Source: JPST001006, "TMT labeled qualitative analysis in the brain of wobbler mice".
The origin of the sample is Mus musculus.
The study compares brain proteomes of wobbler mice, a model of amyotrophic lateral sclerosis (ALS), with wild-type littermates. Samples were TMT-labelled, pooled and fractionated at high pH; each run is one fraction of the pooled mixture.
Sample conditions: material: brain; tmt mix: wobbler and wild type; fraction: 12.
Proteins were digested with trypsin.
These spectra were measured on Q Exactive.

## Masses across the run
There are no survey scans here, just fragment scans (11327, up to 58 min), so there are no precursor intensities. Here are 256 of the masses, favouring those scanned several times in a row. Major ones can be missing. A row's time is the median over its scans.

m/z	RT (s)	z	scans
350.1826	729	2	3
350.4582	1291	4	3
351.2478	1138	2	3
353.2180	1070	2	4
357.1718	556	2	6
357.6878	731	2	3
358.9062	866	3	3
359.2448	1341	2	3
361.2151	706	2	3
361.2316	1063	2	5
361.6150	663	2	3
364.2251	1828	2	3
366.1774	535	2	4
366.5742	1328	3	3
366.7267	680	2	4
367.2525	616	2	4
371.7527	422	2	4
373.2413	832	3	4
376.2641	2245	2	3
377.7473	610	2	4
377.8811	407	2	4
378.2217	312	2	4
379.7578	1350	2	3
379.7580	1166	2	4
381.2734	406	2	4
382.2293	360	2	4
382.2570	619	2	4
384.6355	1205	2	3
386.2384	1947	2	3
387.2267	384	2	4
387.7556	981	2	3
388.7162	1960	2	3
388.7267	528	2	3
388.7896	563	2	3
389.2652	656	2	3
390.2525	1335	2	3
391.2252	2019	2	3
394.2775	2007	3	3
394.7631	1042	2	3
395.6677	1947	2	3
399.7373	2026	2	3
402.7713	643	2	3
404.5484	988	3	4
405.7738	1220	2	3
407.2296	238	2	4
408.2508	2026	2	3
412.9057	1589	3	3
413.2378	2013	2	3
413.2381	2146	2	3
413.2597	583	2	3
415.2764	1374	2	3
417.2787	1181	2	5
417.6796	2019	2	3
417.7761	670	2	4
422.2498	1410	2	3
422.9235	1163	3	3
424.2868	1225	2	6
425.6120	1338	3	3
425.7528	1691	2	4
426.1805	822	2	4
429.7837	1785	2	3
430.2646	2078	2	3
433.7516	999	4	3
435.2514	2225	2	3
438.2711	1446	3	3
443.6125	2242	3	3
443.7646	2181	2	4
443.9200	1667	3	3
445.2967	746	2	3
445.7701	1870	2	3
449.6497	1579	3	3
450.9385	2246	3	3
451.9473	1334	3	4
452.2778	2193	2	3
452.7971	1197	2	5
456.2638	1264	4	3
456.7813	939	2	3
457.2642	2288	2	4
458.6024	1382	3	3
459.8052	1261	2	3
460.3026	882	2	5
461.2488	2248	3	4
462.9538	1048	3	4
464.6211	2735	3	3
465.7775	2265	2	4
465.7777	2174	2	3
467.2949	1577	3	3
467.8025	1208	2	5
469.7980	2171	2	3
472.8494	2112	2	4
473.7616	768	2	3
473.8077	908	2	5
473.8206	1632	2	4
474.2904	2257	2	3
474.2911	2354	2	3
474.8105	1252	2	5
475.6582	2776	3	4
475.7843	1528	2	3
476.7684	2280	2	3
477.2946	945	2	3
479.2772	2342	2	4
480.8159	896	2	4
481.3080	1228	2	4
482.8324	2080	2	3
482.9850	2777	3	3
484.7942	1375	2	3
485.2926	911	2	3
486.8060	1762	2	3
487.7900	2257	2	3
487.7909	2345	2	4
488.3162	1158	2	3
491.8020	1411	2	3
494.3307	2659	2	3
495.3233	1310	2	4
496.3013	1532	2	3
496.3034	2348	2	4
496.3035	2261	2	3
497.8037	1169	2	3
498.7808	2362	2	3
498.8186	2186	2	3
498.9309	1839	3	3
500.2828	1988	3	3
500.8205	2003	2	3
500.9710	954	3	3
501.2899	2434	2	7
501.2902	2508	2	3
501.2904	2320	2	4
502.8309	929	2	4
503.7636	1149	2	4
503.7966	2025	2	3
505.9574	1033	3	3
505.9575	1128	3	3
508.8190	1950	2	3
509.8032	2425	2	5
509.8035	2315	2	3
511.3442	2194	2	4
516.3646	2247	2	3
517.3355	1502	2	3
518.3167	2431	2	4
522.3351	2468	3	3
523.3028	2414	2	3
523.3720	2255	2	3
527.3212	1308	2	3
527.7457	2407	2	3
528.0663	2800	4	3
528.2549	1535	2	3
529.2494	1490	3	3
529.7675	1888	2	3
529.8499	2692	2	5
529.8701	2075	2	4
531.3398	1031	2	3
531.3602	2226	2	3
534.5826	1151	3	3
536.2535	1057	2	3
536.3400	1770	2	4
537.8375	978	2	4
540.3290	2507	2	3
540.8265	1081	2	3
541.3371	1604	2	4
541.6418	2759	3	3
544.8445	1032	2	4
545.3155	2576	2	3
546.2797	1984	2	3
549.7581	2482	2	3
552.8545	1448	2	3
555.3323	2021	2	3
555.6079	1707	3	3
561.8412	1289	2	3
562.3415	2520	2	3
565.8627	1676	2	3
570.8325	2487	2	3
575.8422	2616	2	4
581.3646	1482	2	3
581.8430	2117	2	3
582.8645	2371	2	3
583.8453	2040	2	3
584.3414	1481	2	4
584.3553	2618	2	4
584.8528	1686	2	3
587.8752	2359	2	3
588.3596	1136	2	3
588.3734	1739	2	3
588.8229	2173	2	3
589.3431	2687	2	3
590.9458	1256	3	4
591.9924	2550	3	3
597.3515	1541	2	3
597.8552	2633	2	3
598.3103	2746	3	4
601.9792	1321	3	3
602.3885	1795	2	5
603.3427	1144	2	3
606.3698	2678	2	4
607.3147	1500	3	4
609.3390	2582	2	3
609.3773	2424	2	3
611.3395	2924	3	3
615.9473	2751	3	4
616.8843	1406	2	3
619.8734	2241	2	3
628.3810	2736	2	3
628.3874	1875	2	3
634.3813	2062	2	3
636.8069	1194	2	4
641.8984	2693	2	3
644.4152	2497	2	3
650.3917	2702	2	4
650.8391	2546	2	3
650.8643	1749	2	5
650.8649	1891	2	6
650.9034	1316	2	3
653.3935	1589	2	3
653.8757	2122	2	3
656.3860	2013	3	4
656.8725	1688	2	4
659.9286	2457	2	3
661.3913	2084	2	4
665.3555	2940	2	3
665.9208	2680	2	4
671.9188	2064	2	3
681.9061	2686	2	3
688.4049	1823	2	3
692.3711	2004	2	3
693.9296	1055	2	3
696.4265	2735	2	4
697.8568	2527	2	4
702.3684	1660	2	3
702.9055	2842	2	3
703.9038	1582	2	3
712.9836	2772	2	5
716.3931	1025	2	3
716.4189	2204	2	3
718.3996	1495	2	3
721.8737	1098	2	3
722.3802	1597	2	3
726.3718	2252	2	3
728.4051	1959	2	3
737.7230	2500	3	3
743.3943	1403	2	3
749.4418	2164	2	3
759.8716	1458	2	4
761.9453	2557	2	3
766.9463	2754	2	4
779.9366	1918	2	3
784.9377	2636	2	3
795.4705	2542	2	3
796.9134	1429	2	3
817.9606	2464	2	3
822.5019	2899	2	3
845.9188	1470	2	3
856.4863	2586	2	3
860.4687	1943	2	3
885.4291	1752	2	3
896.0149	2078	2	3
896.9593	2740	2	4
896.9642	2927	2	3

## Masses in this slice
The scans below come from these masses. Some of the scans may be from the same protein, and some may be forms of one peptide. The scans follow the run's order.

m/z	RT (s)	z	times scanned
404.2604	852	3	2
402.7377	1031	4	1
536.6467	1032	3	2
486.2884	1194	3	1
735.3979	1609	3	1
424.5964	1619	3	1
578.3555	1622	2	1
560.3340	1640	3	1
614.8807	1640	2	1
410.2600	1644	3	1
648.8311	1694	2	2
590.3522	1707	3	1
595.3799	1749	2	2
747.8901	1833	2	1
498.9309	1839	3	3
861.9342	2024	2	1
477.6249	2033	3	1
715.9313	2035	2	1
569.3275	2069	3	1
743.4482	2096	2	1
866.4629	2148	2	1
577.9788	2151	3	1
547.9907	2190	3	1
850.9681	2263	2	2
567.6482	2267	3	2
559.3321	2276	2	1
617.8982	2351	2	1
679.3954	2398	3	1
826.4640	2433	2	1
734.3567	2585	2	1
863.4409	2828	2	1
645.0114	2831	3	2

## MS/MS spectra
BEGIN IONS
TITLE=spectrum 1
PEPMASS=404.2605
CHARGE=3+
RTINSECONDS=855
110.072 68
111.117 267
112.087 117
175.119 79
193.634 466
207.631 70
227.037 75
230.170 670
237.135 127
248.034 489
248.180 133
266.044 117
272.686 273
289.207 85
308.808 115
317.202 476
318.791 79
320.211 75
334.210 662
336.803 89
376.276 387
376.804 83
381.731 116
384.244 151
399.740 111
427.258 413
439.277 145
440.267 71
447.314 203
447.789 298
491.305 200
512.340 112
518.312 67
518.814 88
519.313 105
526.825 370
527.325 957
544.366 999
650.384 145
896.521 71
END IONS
Best match: (tmt)-SPPRPAK(tmt)
Confidence in the match: fairly confident, 95%
Not ruled out: -
Matched peaks: [(544.366, "y3"), (230.170, "whole tag"), (334.210, "b4^2"), (317.202, "b1"), (376.276, "y1"), (447.789, "y6^2"), (272.686, "y3^2"), (447.314, "y2"), (650.384, "b4-NH3"), (439.277, "y6-NH3^2"), (112.087, "imm. R-NH3"), (289.207, "a1")]

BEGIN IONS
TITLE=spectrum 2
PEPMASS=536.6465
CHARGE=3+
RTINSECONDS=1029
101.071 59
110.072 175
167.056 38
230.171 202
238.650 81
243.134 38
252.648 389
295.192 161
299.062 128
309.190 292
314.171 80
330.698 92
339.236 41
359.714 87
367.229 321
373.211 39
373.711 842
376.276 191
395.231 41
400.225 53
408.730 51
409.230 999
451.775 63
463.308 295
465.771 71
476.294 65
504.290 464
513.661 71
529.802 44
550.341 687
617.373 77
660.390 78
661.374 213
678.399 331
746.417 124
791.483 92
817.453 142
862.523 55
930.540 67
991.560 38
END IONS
Best match: (tmt)-HHLEALQSSK(tmt)
Confidence in the match: confident, 99%
Not ruled out: -
Matched peaks: [(409.230, "b5^2"), (373.711, "b4^2"), (550.341, "y3"), (504.290, "b2"), (252.648, "b2^2"), (678.399, "y4"), (367.229, "b1"), (463.308, "y2"), (309.190, "b3^2"), (661.374, "y4-NH3"), (230.171, "whole tag"), (376.276, "y1"), (110.072, "imm. H"), (817.453, "b5"), (746.417, "b4"), (330.698, "y4-H2O^2"), (791.483, "y5"), (314.171, "LEA internal"), (660.390, "y4-H2O"), (617.373, "b3"), (465.771, "b6^2"), (930.540, "b6"), (476.294, "a2"), (101.071, "imm. Q"), (862.523, "y6"), (400.225, "b5-H2O^2"), (529.802, "b7^2"), (339.236, "a1"), (243.134, "LE internal"), (991.560, "y7")]

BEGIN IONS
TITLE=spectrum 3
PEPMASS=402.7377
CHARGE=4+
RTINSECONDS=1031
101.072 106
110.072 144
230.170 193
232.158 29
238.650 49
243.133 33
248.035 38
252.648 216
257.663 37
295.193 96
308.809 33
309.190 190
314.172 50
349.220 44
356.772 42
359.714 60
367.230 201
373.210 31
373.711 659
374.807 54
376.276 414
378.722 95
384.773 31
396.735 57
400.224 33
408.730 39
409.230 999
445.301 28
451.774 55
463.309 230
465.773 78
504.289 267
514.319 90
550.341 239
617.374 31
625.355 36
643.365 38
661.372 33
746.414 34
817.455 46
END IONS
The same neutral mass as scan 2, at another charge and at about the same time. The peaks in common include that scan's b4, b4^2, b5, b5^2, b6^2, y1, y2 and y3.
Best match: (tmt)-HHLEALQSSK(tmt)
Confidence in the match: confident, 99%
Not ruled out: -
Matched peaks: [(409.230, "b5^2"), (373.711, "b4^2"), (376.276, "y1"), (504.289, "b2"), (550.341, "y3"), (463.309, "y2"), (252.648, "b2^2"), (367.230, "b1"), (230.170, "whole tag"), (309.190, "b3^2"), (110.072, "imm. H"), (101.072, "imm. Q"), (465.773, "b6^2"), (314.172, "LEA internal"), (817.455, "b5"), (746.414, "b4"), (400.224, "b5-H2O^2"), (661.372, "y4-NH3"), (243.133, "LE internal"), (617.374, "b3"), (232.158, "y2^2"), (445.301, "y2-H2O")]

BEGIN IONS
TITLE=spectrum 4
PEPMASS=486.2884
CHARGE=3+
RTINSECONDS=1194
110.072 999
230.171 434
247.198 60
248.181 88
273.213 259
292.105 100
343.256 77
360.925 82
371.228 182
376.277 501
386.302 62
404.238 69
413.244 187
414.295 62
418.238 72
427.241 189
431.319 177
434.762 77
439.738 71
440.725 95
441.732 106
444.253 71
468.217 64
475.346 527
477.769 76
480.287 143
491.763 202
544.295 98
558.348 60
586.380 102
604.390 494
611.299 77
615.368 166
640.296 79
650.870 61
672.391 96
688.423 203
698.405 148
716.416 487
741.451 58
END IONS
Best match: (tmt)-LGTGGTHEVK(tmt)
Confidence in the match: confident, 99%
Not ruled out: -
Matched peaks: [(110.072, "imm. H"), (475.346, "y2"), (376.277, "y1"), (604.390, "y3"), (716.416, "b6"), (230.171, "whole tag"), (688.423, "a6"), (491.763, "b8^2"), (427.241, "b7^2"), (371.228, "y4^2"), (615.368, "b5"), (698.405, "b6-H2O"), (480.287, "p-H2O^3"), (586.380, "y3-H2O"), (343.256, "b1"), (418.238, "b7-H2O^2"), (558.348, "b4"), (741.451, "y4")]

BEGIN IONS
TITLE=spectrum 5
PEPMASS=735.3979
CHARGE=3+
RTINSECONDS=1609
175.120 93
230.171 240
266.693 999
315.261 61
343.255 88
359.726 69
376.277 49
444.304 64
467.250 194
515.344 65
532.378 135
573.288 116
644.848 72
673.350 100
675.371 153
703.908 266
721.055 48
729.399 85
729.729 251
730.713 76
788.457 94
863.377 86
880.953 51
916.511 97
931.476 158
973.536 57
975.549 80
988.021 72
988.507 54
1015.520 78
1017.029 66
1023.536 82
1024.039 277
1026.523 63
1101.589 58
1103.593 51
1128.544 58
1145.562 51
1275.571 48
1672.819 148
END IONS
Best match: (tmt)-LTAC(cam)LQGQQGAEADK(tmt)R
Confidence in the match: confident, 99%
Not ruled out: -
Matched peaks: [(266.693, "y2^2"), (729.729, "p-NH3^3"), (230.171, "whole tag"), (931.476, "y15^2"), (675.371, "b4"), (1672.819, "b14"), (532.378, "y2"), (916.511, "b6"), (788.457, "b5"), (175.120, "y1"), (343.255, "b1"), (729.399, "p-H2O^3"), (975.549, "y7"), (644.848, "y10^2"), (359.726, "y4^2"), (515.344, "b3"), (444.304, "b2"), (315.261, "a1"), (1101.589, "b8"), (973.536, "b7"), (1103.593, "y8"), (880.953, "y14^2")]

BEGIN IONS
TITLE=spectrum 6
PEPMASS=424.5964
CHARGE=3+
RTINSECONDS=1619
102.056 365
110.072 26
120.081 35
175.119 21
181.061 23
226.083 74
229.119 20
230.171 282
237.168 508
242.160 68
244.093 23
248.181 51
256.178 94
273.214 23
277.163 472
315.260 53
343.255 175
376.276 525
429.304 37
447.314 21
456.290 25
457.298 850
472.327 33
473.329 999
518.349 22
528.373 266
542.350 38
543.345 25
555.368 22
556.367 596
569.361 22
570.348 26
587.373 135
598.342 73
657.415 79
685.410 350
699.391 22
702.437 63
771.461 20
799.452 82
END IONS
Best match: (tmt)-LNVENPK(tmt)
Confidence in the match: confident, 99%
Not ruled out: -
Matched peaks: [(473.329, "y2"), (457.298, "b2"), (556.367, "b3"), (376.276, "y1"), (237.168, "y2^2"), (102.056, "imm. E"), (685.410, "b4"), (230.171, "whole tag"), (528.373, "a3"), (343.255, "b1"), (587.373, "y3"), (799.452, "b5"), (657.415, "a4"), (226.083, "EN-H2O internal"), (315.260, "a1"), (429.304, "a2"), (570.348, "y3-NH3"), (244.093, "EN internal"), (699.391, "y4-NH3"), (569.361, "y3-H2O"), (771.461, "a5"), (229.119, "VE internal")]

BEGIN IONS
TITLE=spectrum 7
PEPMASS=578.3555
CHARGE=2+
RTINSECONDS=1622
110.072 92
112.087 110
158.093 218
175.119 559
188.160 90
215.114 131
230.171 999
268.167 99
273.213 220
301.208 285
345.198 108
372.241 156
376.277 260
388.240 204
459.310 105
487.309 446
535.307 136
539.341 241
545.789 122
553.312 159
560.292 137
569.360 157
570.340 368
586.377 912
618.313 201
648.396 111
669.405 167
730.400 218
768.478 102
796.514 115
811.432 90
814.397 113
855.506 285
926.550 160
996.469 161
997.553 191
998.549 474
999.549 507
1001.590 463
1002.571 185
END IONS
Best match: (tmt)-ASVVPLGAGR
Confidence in the match: confident, 99%
Not ruled out: -
Matched peaks: [(230.171, "whole tag"), (586.377, "b4"), (175.119, "y1"), (487.309, "b3"), (570.340, "y6"), (855.506, "y9"), (301.208, "b1"), (273.213, "a1"), (158.093, "y1-NH3"), (388.240, "b2"), (669.405, "y7"), (553.312, "y6-NH3"), (215.114, "y2-NH3"), (796.514, "b6"), (112.087, "imm. R-NH3"), (459.310, "a3"), (768.478, "y8"), (268.167, "PLG internal")]

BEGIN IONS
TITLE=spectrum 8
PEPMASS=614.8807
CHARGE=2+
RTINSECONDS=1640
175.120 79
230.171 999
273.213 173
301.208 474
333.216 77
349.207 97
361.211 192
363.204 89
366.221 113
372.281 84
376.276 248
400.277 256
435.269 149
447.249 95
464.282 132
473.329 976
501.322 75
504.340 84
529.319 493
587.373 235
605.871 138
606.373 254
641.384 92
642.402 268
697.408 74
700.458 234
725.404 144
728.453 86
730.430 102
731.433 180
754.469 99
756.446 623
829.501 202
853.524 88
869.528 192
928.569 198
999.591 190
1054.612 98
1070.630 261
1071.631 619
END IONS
Best match: (tmt)-AVELNPK(tmt)
Confidence in the match: fairly confident, 90%
Not ruled out: -
Matched peaks: [(230.171, "whole tag"), (473.329, "y2"), (756.446, "b5"), (529.319, "b3"), (301.208, "b1"), (642.402, "b4"), (400.277, "b2"), (606.373, "p-NH3^2"), (376.276, "y1"), (587.373, "y3"), (700.458, "y4"), (829.501, "y5"), (928.569, "y6"), (273.213, "a1"), (728.453, "a5"), (372.281, "a2"), (501.322, "a3")]

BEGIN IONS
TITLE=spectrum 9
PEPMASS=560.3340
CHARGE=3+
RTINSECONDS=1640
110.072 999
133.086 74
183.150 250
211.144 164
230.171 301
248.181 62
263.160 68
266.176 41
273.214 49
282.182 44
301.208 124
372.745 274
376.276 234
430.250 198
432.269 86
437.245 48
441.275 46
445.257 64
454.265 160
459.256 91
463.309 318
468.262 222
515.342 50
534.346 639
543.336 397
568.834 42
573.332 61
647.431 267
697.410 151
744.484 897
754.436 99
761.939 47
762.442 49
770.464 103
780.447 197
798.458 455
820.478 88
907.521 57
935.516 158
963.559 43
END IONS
Best match: (tmt)-AELPGTHPLASK(tmt)
Confidence in the match: confident, 99%
Not ruled out: -
Matched peaks: [(110.072, "imm. H"), (744.484, "y5"), (534.346, "y3"), (798.458, "b6"), (543.336, "b3"), (463.309, "y2"), (230.171, "whole tag"), (372.745, "y5^2"), (647.431, "y4"), (183.150, "LP-CO internal"), (376.276, "y1"), (468.262, "b7^2"), (430.250, "b2"), (780.447, "b6-H2O"), (211.144, "LP internal"), (935.516, "b7"), (697.410, "b5"), (301.208, "b1"), (770.464, "a6"), (459.256, "b7-H2O^2"), (432.269, "y6-H2O^2"), (573.332, "b9^2"), (907.521, "a7"), (515.342, "a3"), (273.214, "a1"), (441.275, "y6^2"), (282.182, "PLA internal"), (568.834, "y9^2")]

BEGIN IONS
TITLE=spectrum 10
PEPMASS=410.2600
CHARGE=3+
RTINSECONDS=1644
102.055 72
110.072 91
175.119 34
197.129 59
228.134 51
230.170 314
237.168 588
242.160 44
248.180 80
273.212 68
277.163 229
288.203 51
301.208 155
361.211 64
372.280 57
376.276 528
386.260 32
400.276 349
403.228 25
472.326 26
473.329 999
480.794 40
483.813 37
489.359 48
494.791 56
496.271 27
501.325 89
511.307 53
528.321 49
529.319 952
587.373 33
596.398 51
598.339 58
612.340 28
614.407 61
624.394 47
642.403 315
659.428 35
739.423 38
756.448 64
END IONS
The same neutral mass as scan 8, at another charge and at about the same time. Shared peaks include that scan's b1, b2, b3, b4, b5, y1, y2 and y3.
Best match: (tmt)-AVELNPK(tmt)
Confidence in the match: confident, 98%
Not ruled out: -
Matched peaks: [(473.329, "y2"), (529.319, "b3"), (237.168, "y2^2"), (376.276, "y1"), (400.276, "b2"), (642.403, "b4"), (230.170, "whole tag"), (301.208, "b1"), (501.325, "a3"), (102.055, "imm. E"), (273.212, "a1"), (756.448, "b5"), (614.407, "a4"), (372.280, "a2"), (511.307, "b3-H2O"), (228.134, "LN internal"), (624.394, "b4-H2O"), (739.423, "b5-NH3"), (587.373, "y3")]

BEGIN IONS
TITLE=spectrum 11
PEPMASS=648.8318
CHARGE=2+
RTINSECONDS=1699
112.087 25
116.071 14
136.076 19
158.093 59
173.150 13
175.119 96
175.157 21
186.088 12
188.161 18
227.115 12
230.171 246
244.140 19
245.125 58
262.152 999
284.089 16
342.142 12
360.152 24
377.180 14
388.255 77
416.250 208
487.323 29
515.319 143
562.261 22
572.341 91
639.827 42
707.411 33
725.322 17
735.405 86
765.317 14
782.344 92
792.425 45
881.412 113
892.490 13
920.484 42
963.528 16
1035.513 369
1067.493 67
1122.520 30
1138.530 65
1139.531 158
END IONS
Best match: (tmt)-WVGYGQDSR
Confidence in the match: confident, 99%
Not ruled out: -
Matched peaks: [(262.152, "y2"), (1035.513, "b7"), (230.171, "whole tag"), (416.250, "b1"), (515.319, "b2"), (881.412, "y8"), (175.119, "y1"), (782.344, "y7"), (572.341, "b3"), (735.405, "b4"), (388.255, "a1"), (158.093, "y1-NH3"), (245.125, "y2-NH3"), (792.425, "b5"), (920.484, "b6"), (639.827, "p-H2O^2"), (707.411, "a4"), (487.323, "a2"), (112.087, "imm. R-NH3"), (360.152, "y3-NH3"), (562.261, "y5"), (244.140, "y2-H2O"), (136.076, "imm. Y"), (725.322, "y6"), (765.317, "y7-NH3"), (377.180, "y3"), (892.490, "a6"), (186.088, "GQ internal")]

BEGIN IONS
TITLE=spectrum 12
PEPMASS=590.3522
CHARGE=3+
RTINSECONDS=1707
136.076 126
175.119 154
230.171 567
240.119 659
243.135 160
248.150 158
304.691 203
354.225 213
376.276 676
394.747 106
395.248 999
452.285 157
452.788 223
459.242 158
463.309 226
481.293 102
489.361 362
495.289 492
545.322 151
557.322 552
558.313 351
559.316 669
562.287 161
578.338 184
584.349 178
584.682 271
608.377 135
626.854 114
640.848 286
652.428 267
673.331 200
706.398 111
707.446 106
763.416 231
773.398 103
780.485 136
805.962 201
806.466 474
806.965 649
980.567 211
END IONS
Best match: (tmt)-K(tmt)SDAEQYLK(tmt)
Confidence in the match: confident, 99%
Not ruled out: -
Matched peaks: [(395.248, "b3^2"), (376.276, "y1"), (559.316, "b6^2"), (230.171, "whole tag"), (495.289, "b5^2"), (489.361, "y2"), (640.848, "b7^2"), (584.682, "p-NH3^3"), (652.428, "y3"), (980.567, "y6"), (584.349, "p-H2O^3"), (780.485, "y4"), (136.076, "imm. Y")]

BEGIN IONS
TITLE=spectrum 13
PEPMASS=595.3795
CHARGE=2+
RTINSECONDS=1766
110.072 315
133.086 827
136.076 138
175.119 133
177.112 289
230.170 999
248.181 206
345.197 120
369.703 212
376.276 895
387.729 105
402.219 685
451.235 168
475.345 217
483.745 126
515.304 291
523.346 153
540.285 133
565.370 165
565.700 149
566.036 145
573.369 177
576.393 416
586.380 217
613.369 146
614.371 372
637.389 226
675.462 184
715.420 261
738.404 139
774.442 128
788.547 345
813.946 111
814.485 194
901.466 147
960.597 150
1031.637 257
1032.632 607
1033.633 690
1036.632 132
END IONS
Best match: (tmt)-GDLVTVK(tmt)
Confidence in the match: confident, 99%
Not ruled out: -
Matched peaks: [(230.170, "whole tag"), (376.276, "y1"), (402.219, "b2"), (576.393, "y3"), (614.371, "b4"), (788.547, "y5"), (515.304, "b3"), (715.420, "b5"), (475.345, "y2"), (586.380, "p-H2O^2"), (814.485, "b6"), (675.462, "y4")]

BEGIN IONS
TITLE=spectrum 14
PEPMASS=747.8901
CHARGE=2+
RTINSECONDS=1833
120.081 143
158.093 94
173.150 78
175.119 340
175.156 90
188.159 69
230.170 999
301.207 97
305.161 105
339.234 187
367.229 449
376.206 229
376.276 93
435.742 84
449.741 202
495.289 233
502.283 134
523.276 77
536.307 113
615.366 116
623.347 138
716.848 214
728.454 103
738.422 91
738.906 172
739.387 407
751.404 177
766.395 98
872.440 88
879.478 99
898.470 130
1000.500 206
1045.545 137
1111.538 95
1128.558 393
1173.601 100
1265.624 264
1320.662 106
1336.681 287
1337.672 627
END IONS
Best match: (tmt)-HQQQFFQFR
Confidence in the match: confident, 99%
Not ruled out: -
Matched peaks: [(230.170, "whole tag"), (367.229, "b1"), (739.387, "p-NH3^2"), (1128.558, "y8"), (175.119, "y1"), (495.289, "b2"), (376.206, "b4^2"), (1000.500, "y7"), (449.741, "b5^2"), (339.234, "a1"), (751.404, "b4"), (120.081, "imm. F"), (623.347, "b3"), (1045.545, "b6"), (898.470, "b5"), (1320.662, "b8"), (305.161, "y2-NH3"), (1173.601, "b7"), (1111.538, "y8-NH3"), (158.093, "y1-NH3"), (872.440, "y6"), (523.276, "b6^2")]

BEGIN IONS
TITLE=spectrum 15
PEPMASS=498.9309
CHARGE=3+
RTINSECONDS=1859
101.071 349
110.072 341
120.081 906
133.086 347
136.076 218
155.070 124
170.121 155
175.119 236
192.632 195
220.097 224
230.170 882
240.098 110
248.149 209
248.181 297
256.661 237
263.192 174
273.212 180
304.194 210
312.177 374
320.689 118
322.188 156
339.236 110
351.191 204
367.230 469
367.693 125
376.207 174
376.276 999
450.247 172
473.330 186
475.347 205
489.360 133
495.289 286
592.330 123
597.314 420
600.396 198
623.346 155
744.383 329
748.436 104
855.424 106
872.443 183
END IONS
The same neutral mass as scan 14, at another charge and at about the same time. Recurring here: scan 14's b1, b2, b3, b4^2, y1 and y6.
Best match: (tmt)-HQQQFFQFR
Confidence in the match: confident, 99%
Not ruled out: -
Matched peaks: [(120.081, "imm. F"), (230.170, "whole tag"), (367.230, "b1"), (597.314, "y4"), (312.177, "b3^2"), (101.071, "imm. Q"), (110.072, "imm. H"), (744.383, "y5"), (495.289, "b2"), (175.119, "y1"), (248.149, "b2^2"), (872.443, "y6"), (376.207, "b4^2"), (450.247, "y3"), (322.188, "y2"), (623.346, "b3"), (367.693, "b4-NH3^2"), (339.236, "a1"), (855.424, "y6-NH3")]

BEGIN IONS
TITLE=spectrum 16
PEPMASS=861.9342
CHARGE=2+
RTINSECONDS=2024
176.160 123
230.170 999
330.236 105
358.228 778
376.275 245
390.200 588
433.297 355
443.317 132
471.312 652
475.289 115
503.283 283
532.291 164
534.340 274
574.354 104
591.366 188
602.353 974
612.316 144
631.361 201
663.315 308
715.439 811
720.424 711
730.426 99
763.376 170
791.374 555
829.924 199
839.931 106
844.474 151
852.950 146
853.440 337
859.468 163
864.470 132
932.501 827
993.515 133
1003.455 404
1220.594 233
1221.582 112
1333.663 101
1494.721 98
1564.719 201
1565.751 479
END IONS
Best match: (tmt)-C(cam)IC(cam)QPDWTGK(tmt)
Confidence in the match: confident, 99%
Not ruled out: -
Matched peaks: [(230.170, "whole tag"), (932.501, "y6"), (720.424, "y4"), (390.200, "b1"), (791.374, "b4"), (1003.455, "b6"), (433.297, "y2"), (663.315, "b3"), (503.283, "b2"), (534.340, "y3"), (376.275, "y1"), (1220.594, "y8"), (763.376, "a4"), (475.289, "a2"), (1333.663, "y9")]

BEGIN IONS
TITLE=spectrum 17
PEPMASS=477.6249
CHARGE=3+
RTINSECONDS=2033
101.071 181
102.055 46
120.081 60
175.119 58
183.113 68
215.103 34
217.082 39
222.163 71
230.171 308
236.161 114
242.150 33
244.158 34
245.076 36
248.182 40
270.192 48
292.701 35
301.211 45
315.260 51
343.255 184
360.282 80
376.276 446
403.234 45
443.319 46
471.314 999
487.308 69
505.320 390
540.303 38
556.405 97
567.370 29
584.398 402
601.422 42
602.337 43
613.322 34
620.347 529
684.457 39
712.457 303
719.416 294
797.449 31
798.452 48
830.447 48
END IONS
Best match: (tmt)-LQIQVDEK(tmt)
Confidence in the match: confident, 99%
Not ruled out: -
Matched peaks: [(471.314, "b2"), (620.347, "y3"), (376.276, "y1"), (584.398, "b3"), (505.320, "y2"), (230.171, "whole tag"), (712.457, "b4"), (719.416, "y4"), (343.255, "b1"), (101.071, "imm. Q"), (556.405, "a3"), (487.308, "y2-H2O"), (315.260, "a1"), (830.447, "y5-NH3"), (443.319, "a2"), (102.055, "imm. E"), (602.337, "y3-H2O"), (217.082, "DE-CO internal"), (684.457, "a4"), (245.076, "DE internal"), (215.103, "VD internal"), (244.158, "y2-H2O^2"), (242.150, "QI internal"), (567.370, "b3-NH3")]

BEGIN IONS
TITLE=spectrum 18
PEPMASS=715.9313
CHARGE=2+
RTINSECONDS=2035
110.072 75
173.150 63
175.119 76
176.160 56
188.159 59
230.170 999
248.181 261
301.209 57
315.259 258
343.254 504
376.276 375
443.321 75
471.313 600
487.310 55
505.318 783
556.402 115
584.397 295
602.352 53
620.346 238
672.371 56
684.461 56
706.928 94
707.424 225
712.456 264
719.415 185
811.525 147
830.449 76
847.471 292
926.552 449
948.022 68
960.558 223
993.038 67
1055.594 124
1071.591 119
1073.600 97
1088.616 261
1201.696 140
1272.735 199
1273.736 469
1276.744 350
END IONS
The same neutral mass as scan 17, at another charge and at about the same time. Recurring here: scan 17's b1, b2, b3, b4, y1, y2, y3 and y4.
Best match: (tmt)-LQIQVDEK(tmt)
Confidence in the match: confident, 99%
Not ruled out: -
Matched peaks: [(230.170, "whole tag"), (505.318, "y2"), (471.313, "b2"), (343.254, "b1"), (926.552, "b6"), (376.276, "y1"), (584.397, "b3"), (847.471, "y5"), (712.456, "b4"), (1088.616, "y7"), (315.259, "a1"), (620.346, "y3"), (707.424, "p-NH3^2"), (960.558, "y6"), (719.415, "y4"), (811.525, "b5"), (1055.594, "b7"), (1071.591, "y7-NH3"), (556.402, "a3"), (706.928, "p-H2O^2"), (830.449, "y5-NH3"), (443.321, "a2"), (684.461, "a4"), (487.310, "y2-H2O")]

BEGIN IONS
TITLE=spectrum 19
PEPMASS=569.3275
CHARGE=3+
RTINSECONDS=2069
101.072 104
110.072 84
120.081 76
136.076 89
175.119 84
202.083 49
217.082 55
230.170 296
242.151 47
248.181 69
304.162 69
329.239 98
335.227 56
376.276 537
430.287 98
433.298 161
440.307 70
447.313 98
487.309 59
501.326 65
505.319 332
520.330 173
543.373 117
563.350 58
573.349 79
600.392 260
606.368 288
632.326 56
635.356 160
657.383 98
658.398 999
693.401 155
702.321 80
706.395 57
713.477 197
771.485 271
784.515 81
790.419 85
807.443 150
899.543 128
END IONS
Best match: (tmt)-VTLDLQNSTEK(tmt)
Confidence in the match: confident, 99%
Not ruled out: -
Matched peaks: [(658.398, "b4"), (376.276, "y1"), (505.319, "y2"), (230.170, "whole tag"), (606.368, "y3"), (771.485, "b5"), (693.401, "y4"), (807.443, "y5"), (899.543, "b6"), (543.373, "b3"), (101.072, "imm. Q"), (430.287, "b2"), (329.239, "b1"), (790.419, "y5-NH3"), (487.309, "y2-H2O"), (202.083, "NS internal"), (242.151, "LQ internal")]

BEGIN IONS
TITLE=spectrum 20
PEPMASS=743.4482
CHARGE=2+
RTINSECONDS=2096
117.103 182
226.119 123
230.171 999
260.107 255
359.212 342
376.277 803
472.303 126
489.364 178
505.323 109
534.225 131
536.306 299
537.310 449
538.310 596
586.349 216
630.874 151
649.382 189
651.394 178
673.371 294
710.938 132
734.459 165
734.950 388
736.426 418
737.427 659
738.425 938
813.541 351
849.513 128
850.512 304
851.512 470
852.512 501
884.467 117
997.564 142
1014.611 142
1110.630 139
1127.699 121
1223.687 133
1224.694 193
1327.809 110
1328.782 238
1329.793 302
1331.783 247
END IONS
Best match: (tmt)-EINSPNLLK(tmt)
Confidence in the match: fairly confident, 90%
Not ruled out: -
Matched peaks: [(230.171, "whole tag"), (376.277, "y1"), (734.950, "p-NH3^2"), (813.541, "y5"), (359.212, "b1"), (673.371, "b4"), (586.349, "b3"), (489.364, "y2"), (734.459, "p-H2O^2"), (997.564, "b7"), (1014.611, "y7"), (1110.630, "b8"), (472.303, "b2"), (1127.699, "y8"), (884.467, "b6")]

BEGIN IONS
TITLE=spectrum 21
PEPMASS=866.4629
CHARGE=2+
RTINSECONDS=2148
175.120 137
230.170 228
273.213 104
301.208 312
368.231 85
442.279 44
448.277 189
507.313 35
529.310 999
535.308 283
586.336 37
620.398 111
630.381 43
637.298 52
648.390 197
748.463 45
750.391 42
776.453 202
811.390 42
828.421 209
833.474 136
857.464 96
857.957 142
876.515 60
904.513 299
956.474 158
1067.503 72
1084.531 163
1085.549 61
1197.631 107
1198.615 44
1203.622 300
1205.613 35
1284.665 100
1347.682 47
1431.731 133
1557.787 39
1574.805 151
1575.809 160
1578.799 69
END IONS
Best match: (tmt)-AFSIQGAPSDSGPLR
Confidence in the match: confident, 99%
Not ruled out: -
Matched peaks: [(529.310, "y5"), (301.208, "b1"), (1203.622, "b10"), (904.513, "b7"), (535.308, "b3"), (230.170, "whole tag"), (828.421, "y8"), (776.453, "b5"), (648.390, "b4"), (448.277, "b2"), (1084.531, "y11"), (956.474, "y10"), (857.957, "p-NH3^2"), (175.120, "y1"), (833.474, "b6"), (1431.731, "y14"), (620.398, "a4"), (1197.631, "y12"), (273.213, "a1"), (1284.665, "y13"), (857.464, "p-H2O^2"), (368.231, "y3-NH3"), (1067.503, "y11-NH3"), (876.515, "a7"), (1347.682, "b12"), (442.279, "y4"), (630.381, "b4-H2O"), (811.390, "y8-NH3"), (507.313, "a3")]

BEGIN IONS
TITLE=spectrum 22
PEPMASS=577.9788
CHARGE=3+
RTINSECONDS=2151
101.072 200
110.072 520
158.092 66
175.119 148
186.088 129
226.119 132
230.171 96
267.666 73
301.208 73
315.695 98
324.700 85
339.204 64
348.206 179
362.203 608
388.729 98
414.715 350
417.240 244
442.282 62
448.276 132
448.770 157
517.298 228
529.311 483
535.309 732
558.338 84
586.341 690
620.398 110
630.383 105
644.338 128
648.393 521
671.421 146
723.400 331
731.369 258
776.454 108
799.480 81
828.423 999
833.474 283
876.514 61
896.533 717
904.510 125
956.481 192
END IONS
The same neutral mass as scan 21, at another charge and at about the same time. Recurring here: that scan's b5, b6, b7, y1, y4, y5, y8 and y10.
Best match: (tmt)-AFSIQGAPSDSGPLR
Confidence in the match: confident, 99%
Not ruled out: -
Matched peaks: [(828.423, "y8"), (535.309, "b3"), (648.393, "b4"), (529.311, "y5"), (414.715, "y8^2"), (833.474, "b6"), (731.369, "y7"), (517.298, "b3-H2O"), (101.072, "imm. Q"), (956.481, "y10"), (175.119, "y1"), (448.276, "b2"), (226.119, "GAP internal"), (186.088, "QG internal"), (644.338, "y6"), (904.510, "b7"), (620.398, "a4"), (776.454, "b5"), (630.383, "b4-H2O"), (230.171, "whole tag"), (301.208, "b1"), (158.092, "y1-NH3"), (442.282, "y4"), (876.514, "a7")]

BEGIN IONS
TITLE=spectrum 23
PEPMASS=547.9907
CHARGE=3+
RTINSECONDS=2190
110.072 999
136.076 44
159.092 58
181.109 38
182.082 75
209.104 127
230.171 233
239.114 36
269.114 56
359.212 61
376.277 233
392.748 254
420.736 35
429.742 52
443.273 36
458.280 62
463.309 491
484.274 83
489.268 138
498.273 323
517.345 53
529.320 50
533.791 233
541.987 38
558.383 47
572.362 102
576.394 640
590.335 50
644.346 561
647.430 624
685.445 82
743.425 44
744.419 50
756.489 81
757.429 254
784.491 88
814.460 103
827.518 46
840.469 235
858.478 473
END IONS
Best match: (tmt)-EVADITHALSK(tmt)
Confidence in the match: confident, 99%
Not ruled out: -
Matched peaks: [(110.072, "imm. H"), (576.394, "y3"), (647.430, "y4"), (644.346, "b4"), (463.309, "y2"), (858.478, "b6"), (498.273, "b7^2"), (757.429, "b5"), (392.748, "y5^2"), (840.469, "b6-H2O"), (230.171, "whole tag"), (533.791, "b8^2"), (376.277, "y1"), (489.268, "b7-H2O^2"), (209.104, "HA internal"), (784.491, "y5"), (458.280, "b2"), (359.212, "b1"), (590.335, "b9^2"), (529.320, "b3"), (558.383, "y3-H2O"), (541.987, "p-H2O^3"), (181.109, "HA-CO internal"), (239.114, "TH internal"), (443.273, "y6^2")]

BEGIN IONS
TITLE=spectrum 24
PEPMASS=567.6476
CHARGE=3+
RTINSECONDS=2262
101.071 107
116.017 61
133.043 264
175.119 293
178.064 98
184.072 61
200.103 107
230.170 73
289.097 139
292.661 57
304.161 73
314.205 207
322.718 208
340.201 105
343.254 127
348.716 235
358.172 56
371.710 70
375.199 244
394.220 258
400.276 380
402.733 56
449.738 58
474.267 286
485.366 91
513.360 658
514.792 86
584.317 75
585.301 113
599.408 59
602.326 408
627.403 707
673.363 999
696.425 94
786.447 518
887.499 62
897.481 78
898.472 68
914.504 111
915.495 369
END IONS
Best match: (tmt)-IGLNC(cam)QLAQVAER
Confidence in the match: confident, 99%
Not ruled out: -
Matched peaks: [(673.363, "y6"), (627.403, "b4"), (513.360, "b3"), (786.447, "y7"), (602.326, "y5"), (400.276, "b2"), (915.495, "b6"), (175.119, "y1"), (474.267, "y4"), (133.043, "imm. C(cam)"), (375.199, "y3"), (289.097, "C(cam)Q internal"), (343.254, "b1"), (585.301, "y5-NH3"), (914.504, "y8"), (200.103, "AQ internal"), (101.071, "imm. Q"), (485.366, "a3"), (897.481, "b6-H2O"), (584.317, "y5-H2O"), (304.161, "y2"), (230.170, "whole tag"), (898.472, "b6-NH3"), (887.499, "a6"), (599.408, "a4"), (292.661, "y5-H2O^2"), (358.172, "y3-NH3")]

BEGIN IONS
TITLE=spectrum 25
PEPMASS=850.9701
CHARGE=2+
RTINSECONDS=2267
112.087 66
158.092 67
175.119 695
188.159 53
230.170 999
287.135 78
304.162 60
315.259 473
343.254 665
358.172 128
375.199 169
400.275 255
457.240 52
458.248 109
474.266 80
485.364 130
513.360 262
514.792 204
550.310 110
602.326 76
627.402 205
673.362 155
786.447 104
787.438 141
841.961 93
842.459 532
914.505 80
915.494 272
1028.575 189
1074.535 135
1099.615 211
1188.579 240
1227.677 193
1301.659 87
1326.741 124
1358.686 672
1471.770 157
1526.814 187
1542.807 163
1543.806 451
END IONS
The same neutral mass as scan 24, in a different charge state and at about the same time. Shared peaks include that scan's y1, y2, y3, y4, y5, y6, y7 and y8.
Best match: (tmt)-IGLNC(cam)QLAQVAER
Confidence in the match: confident, 99%
Not ruled out: -
Matched peaks: [(230.170, "whole tag"), (175.119, "y1"), (1358.686, "y12"), (343.254, "b1"), (842.459, "p-NH3^2"), (315.259, "a1"), (915.494, "b6"), (513.360, "b3"), (400.275, "b2"), (1188.579, "y10"), (1099.615, "b8"), (627.402, "b4"), (1227.677, "b9"), (1028.575, "b7"), (1526.814, "b12"), (375.199, "y3"), (673.362, "y6"), (787.438, "b5"), (1074.535, "y9"), (485.364, "a3"), (358.172, "y3-NH3"), (1326.741, "b10"), (786.447, "y7"), (841.961, "p-H2O^2"), (1301.659, "y11"), (474.266, "y4"), (914.505, "y8"), (287.135, "y2-NH3"), (602.326, "y5"), (158.092, "y1-NH3"), (112.087, "imm. R-NH3"), (304.162, "y2"), (457.240, "y4-NH3")]

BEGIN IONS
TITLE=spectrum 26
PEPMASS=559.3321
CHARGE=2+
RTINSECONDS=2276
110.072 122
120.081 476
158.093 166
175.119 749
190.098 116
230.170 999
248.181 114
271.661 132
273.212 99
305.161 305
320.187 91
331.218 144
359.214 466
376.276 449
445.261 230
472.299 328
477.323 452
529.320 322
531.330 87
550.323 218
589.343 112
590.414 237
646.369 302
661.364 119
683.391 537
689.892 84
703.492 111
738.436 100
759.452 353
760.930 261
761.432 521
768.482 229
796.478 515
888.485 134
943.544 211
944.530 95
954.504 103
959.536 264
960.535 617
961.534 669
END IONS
Best match: (tmt)-ELGPGLFR
Confidence in the match: confident, 99%
Not ruled out: -
Matched peaks: [(230.170, "whole tag"), (175.119, "y1"), (683.391, "b5"), (796.478, "b6"), (120.081, "imm. F"), (359.214, "b1"), (759.452, "y7"), (472.299, "b2"), (529.320, "b3"), (305.161, "y2-NH3"), (646.369, "y6"), (768.482, "a6"), (550.323, "p-H2O^2"), (943.544, "b7"), (158.093, "y1-NH3"), (331.218, "a1"), (589.343, "y5")]

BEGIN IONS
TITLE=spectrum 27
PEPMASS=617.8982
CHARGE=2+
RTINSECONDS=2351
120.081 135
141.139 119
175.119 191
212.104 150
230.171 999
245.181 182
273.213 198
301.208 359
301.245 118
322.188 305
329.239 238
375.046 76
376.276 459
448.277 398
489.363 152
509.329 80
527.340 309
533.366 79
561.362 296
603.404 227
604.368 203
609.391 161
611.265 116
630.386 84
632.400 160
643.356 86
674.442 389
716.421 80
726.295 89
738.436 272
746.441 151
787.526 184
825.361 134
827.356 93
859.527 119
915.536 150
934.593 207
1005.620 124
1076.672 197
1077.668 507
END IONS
Best match: (tmt)-AFIANLK(tmt)
Confidence in the match: confident, 99%
Not ruled out: -
Matched peaks: [(230.171, "whole tag"), (376.276, "y1"), (448.277, "b2"), (674.442, "y4"), (301.208, "b1"), (561.362, "b3"), (603.404, "y3"), (934.593, "y6"), (273.213, "a1"), (787.526, "y5"), (609.391, "p-NH3^2"), (632.400, "b4"), (489.363, "y2"), (746.441, "b5"), (120.081, "imm. F"), (859.527, "b6"), (533.366, "a3")]

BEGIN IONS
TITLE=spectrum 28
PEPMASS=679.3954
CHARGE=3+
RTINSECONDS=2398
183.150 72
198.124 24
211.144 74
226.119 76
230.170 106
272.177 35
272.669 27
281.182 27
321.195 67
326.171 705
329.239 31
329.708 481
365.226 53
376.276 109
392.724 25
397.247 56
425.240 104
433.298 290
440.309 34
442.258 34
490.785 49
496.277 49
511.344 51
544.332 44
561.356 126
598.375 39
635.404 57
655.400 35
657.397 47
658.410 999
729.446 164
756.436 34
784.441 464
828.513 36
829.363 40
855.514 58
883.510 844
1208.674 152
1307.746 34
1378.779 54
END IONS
Best match: (tmt)-PLASGEVPLDVAPQGK(tmt)
Confidence in the match: confident, 99%
Not ruled out: -
Matched peaks: [(658.410, "y4"), (883.510, "b7"), (326.171, "EVP internal"), (329.708, "y4^2"), (784.441, "b6"), (433.298, "y2"), (729.446, "y5"), (1208.674, "b10"), (561.356, "y3"), (376.276, "y1"), (230.170, "whole tag"), (425.240, "VPLD internal"), (226.119, "PQ internal"), (211.144, "PL internal"), (183.150, "PL-CO internal"), (321.195, "y4-NH3^2"), (855.514, "a7"), (1378.779, "b12"), (365.226, "y5^2"), (511.344, "b3"), (496.277, "PLDVA internal"), (544.332, "y3-NH3"), (598.375, "b4"), (828.513, "y6"), (655.400, "b5"), (1307.746, "b11"), (440.309, "b2"), (272.669, "y3-NH3^2"), (281.182, "y3^2"), (198.124, "PQ-CO internal")]

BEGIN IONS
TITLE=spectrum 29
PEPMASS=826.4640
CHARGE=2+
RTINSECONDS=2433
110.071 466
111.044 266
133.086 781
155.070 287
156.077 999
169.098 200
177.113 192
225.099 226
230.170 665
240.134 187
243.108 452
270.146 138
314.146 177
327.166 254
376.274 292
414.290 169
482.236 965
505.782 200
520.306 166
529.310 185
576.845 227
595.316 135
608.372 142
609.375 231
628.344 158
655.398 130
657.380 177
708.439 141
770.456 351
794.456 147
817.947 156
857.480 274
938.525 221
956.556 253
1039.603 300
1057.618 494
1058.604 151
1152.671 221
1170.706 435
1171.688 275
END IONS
Best match: (tmt)-LAENLSVTLPAASH
Confidence in the match: confident, 99%
Not ruled out: -
Matched peaks: [(156.077, "y1"), (482.236, "y5"), (230.170, "whole tag"), (1057.618, "b8"), (110.071, "imm. H"), (243.108, "y2"), (1170.706, "b9"), (770.456, "b5"), (1039.603, "b8-H2O"), (857.480, "b6"), (327.166, "PAAS internal"), (956.556, "b7"), (225.099, "y2-H2O"), (1152.671, "b9-H2O"), (169.098, "PA internal"), (240.134, "PAA internal"), (657.380, "b4"), (314.146, "y3"), (414.290, "b2"), (817.947, "p-NH3^2"), (595.316, "y6")]

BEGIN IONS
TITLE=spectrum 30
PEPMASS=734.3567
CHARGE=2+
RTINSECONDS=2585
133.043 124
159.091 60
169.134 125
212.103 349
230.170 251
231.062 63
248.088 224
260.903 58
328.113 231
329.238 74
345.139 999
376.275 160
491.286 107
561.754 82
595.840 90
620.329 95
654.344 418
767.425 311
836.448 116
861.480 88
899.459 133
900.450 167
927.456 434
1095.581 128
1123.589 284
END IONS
Best match: (tmt)-NFYLC(cam)PVPND
Confidence in the match: confident, 99%
Not ruled out: -
Matched peaks: [(345.139, "y3"), (927.456, "b5"), (654.344, "b3"), (212.103, "PN internal"), (767.425, "b4"), (1123.589, "b7"), (230.170, "whole tag"), (328.113, "y3-NH3"), (248.088, "y2"), (899.459, "a5"), (1095.581, "a7"), (133.043, "imm. C(cam)"), (491.286, "b2"), (231.062, "y2-NH3")]

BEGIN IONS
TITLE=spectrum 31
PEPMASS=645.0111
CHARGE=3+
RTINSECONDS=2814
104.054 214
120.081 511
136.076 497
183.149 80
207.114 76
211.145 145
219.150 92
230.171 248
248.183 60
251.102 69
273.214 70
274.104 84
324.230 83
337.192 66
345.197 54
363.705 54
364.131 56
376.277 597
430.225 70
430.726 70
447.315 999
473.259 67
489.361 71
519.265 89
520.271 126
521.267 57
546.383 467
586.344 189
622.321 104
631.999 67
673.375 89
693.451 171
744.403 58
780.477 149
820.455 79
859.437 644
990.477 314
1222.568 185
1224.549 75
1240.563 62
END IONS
Best match: (tmt)-DQLSADMYSFVAK(tmt)
Confidence in the match: confident, 99%
Not ruled out: -
Matched peaks: [(447.315, "y2"), (859.437, "b6"), (376.277, "y1"), (120.081, "imm. F"), (136.076, "imm. Y"), (546.383, "y3"), (990.477, "b7"), (230.171, "whole tag"), (104.054, "imm. M"), (586.344, "b3"), (1222.568, "b9-H2O"), (693.451, "y4"), (780.477, "y5"), (622.321, "y9-NH3^2"), (673.375, "b4"), (274.104, "SAD internal"), (251.102, "YS internal"), (473.259, "b2"), (1240.563, "b9"), (744.403, "b5"), (345.197, "b1")]

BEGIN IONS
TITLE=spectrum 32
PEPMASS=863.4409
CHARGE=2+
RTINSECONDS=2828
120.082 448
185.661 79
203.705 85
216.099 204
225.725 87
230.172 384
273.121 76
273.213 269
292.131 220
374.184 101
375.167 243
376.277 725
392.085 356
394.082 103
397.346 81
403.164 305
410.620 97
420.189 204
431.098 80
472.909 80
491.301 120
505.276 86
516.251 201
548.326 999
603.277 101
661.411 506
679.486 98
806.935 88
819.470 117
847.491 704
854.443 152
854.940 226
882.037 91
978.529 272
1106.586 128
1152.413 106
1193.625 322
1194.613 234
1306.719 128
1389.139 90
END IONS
Best match: QSGFLSQMWIGDK(tmt)
Confidence in the match: confident, 99%
Not ruled out: -
Matched peaks: [(548.326, "y3"), (376.277, "y1"), (847.491, "y5"), (661.411, "y4"), (120.082, "imm. F"), (230.172, "whole tag"), (1193.625, "y8"), (403.164, "b4-NH3"), (978.529, "y6"), (854.940, "p-NH3^2"), (292.131, "SGF internal"), (420.189, "b4"), (216.099, "b2"), (516.251, "b5-NH3"), (854.443, "p-H2O^2"), (1306.719, "y9"), (1106.586, "y7"), (491.301, "y2"), (603.277, "b6-NH3"), (273.121, "b3")]

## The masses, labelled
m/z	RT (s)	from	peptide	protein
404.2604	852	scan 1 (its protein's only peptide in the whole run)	(tmt)-SPPRPAK(tmt)	Mobp (rests on one peptide)
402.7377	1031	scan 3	(tmt)-HHLEALQSSK(tmt)	Amph
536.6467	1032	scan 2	(tmt)-HHLEALQSSK(tmt)	Amph
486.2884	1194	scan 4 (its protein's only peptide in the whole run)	(tmt)-LGTGGTHEVK(tmt)	Mast3 (rests on one peptide)
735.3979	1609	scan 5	(tmt)-LTAC(cam)LQGQQGAEADK(tmt)R	Arhgap44
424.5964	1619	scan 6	(tmt)-LNVENPK(tmt)	lacZ
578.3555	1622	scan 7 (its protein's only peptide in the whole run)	(tmt)-ASVVPLGAGR	Ebp (rests on one peptide)
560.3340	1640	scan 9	(tmt)-AELPGTHPLASK(tmt)	Umps
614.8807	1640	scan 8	(tmt)-AVELNPK(tmt)	Tomm70
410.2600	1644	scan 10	(tmt)-AVELNPK(tmt)	Tomm70
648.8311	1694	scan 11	(tmt)-WVGYGQDSR	lacZ
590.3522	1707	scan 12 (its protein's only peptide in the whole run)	(tmt)-K(tmt)SDAEQYLK(tmt)	Exoc5 (rests on one peptide)
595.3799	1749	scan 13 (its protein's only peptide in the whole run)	(tmt)-GDLVTVK(tmt)	Rgs6 (rests on one peptide)
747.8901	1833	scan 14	(tmt)-HQQQFFQFR	lacZ
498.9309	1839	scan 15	(tmt)-HQQQFFQFR	lacZ
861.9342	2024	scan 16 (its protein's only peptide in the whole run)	(tmt)-C(cam)IC(cam)QPDWTGK(tmt)	Adam11 (rests on one peptide)
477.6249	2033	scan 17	(tmt)-LQIQVDEK(tmt)	Iscu
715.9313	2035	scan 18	(tmt)-LQIQVDEK(tmt)	Iscu
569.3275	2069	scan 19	(tmt)-VTLDLQNSTEK(tmt)	Htt
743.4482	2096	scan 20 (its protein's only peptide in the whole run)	(tmt)-EINSPNLLK(tmt)	Sos1 (or a close relative) (rests on one peptide)
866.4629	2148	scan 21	(tmt)-AFSIQGAPSDSGPLR	Amph
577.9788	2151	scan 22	(tmt)-AFSIQGAPSDSGPLR	Amph
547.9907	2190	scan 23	(tmt)-EVADITHALSK(tmt)	Rab3gap1
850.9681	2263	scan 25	(tmt)-IGLNC(cam)QLAQVAER	lacZ
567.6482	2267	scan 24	(tmt)-IGLNC(cam)QLAQVAER	lacZ
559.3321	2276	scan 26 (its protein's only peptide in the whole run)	(tmt)-ELGPGLFR	Rtn4r (rests on one peptide)
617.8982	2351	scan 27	(tmt)-AFIANLK(tmt)	Htt
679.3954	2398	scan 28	(tmt)-PLASGEVPLDVAPQGK(tmt)	lacZ
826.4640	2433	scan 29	(tmt)-LAENLSVTLPAASH	lacZ
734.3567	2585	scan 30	(tmt)-NFYLC(cam)PVPND	Adar
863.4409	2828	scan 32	QSGFLSQMWIGDK(tmt)	lacZ
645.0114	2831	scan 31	(tmt)-DQLSADMYSFVAK(tmt)	Arhgap44

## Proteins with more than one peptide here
- Scans 2, 3, 21 and 22: 2 peptides of Amphiphysin (Amph, Q7TQF7). These scans cover residues 150-159 and 242-256 of its 686 residues.
- Scans 5 and 31: 2 peptides of Rho GTPase-activating protein 44 (Arhgap44, Q5SSM3). These scans cover residues 50-65 and 195-207 of its 814 residues.
- Scans 6, 11, 14, 15, 24, 25, 28, 29 and 32: 7 peptides of Beta-galactosidase (lacZ, P00722, Escherichia coli). These scans cover residues 159-167, 294-300, 623-631, 663-678, 723-736, 762-774 and 883-895 of its 1024 residues.
- Scans 19 and 27: 2 peptides of Huntingtin (Htt, P42859). These scans cover residues 233-239 and 1232-1242 of its 3119 residues.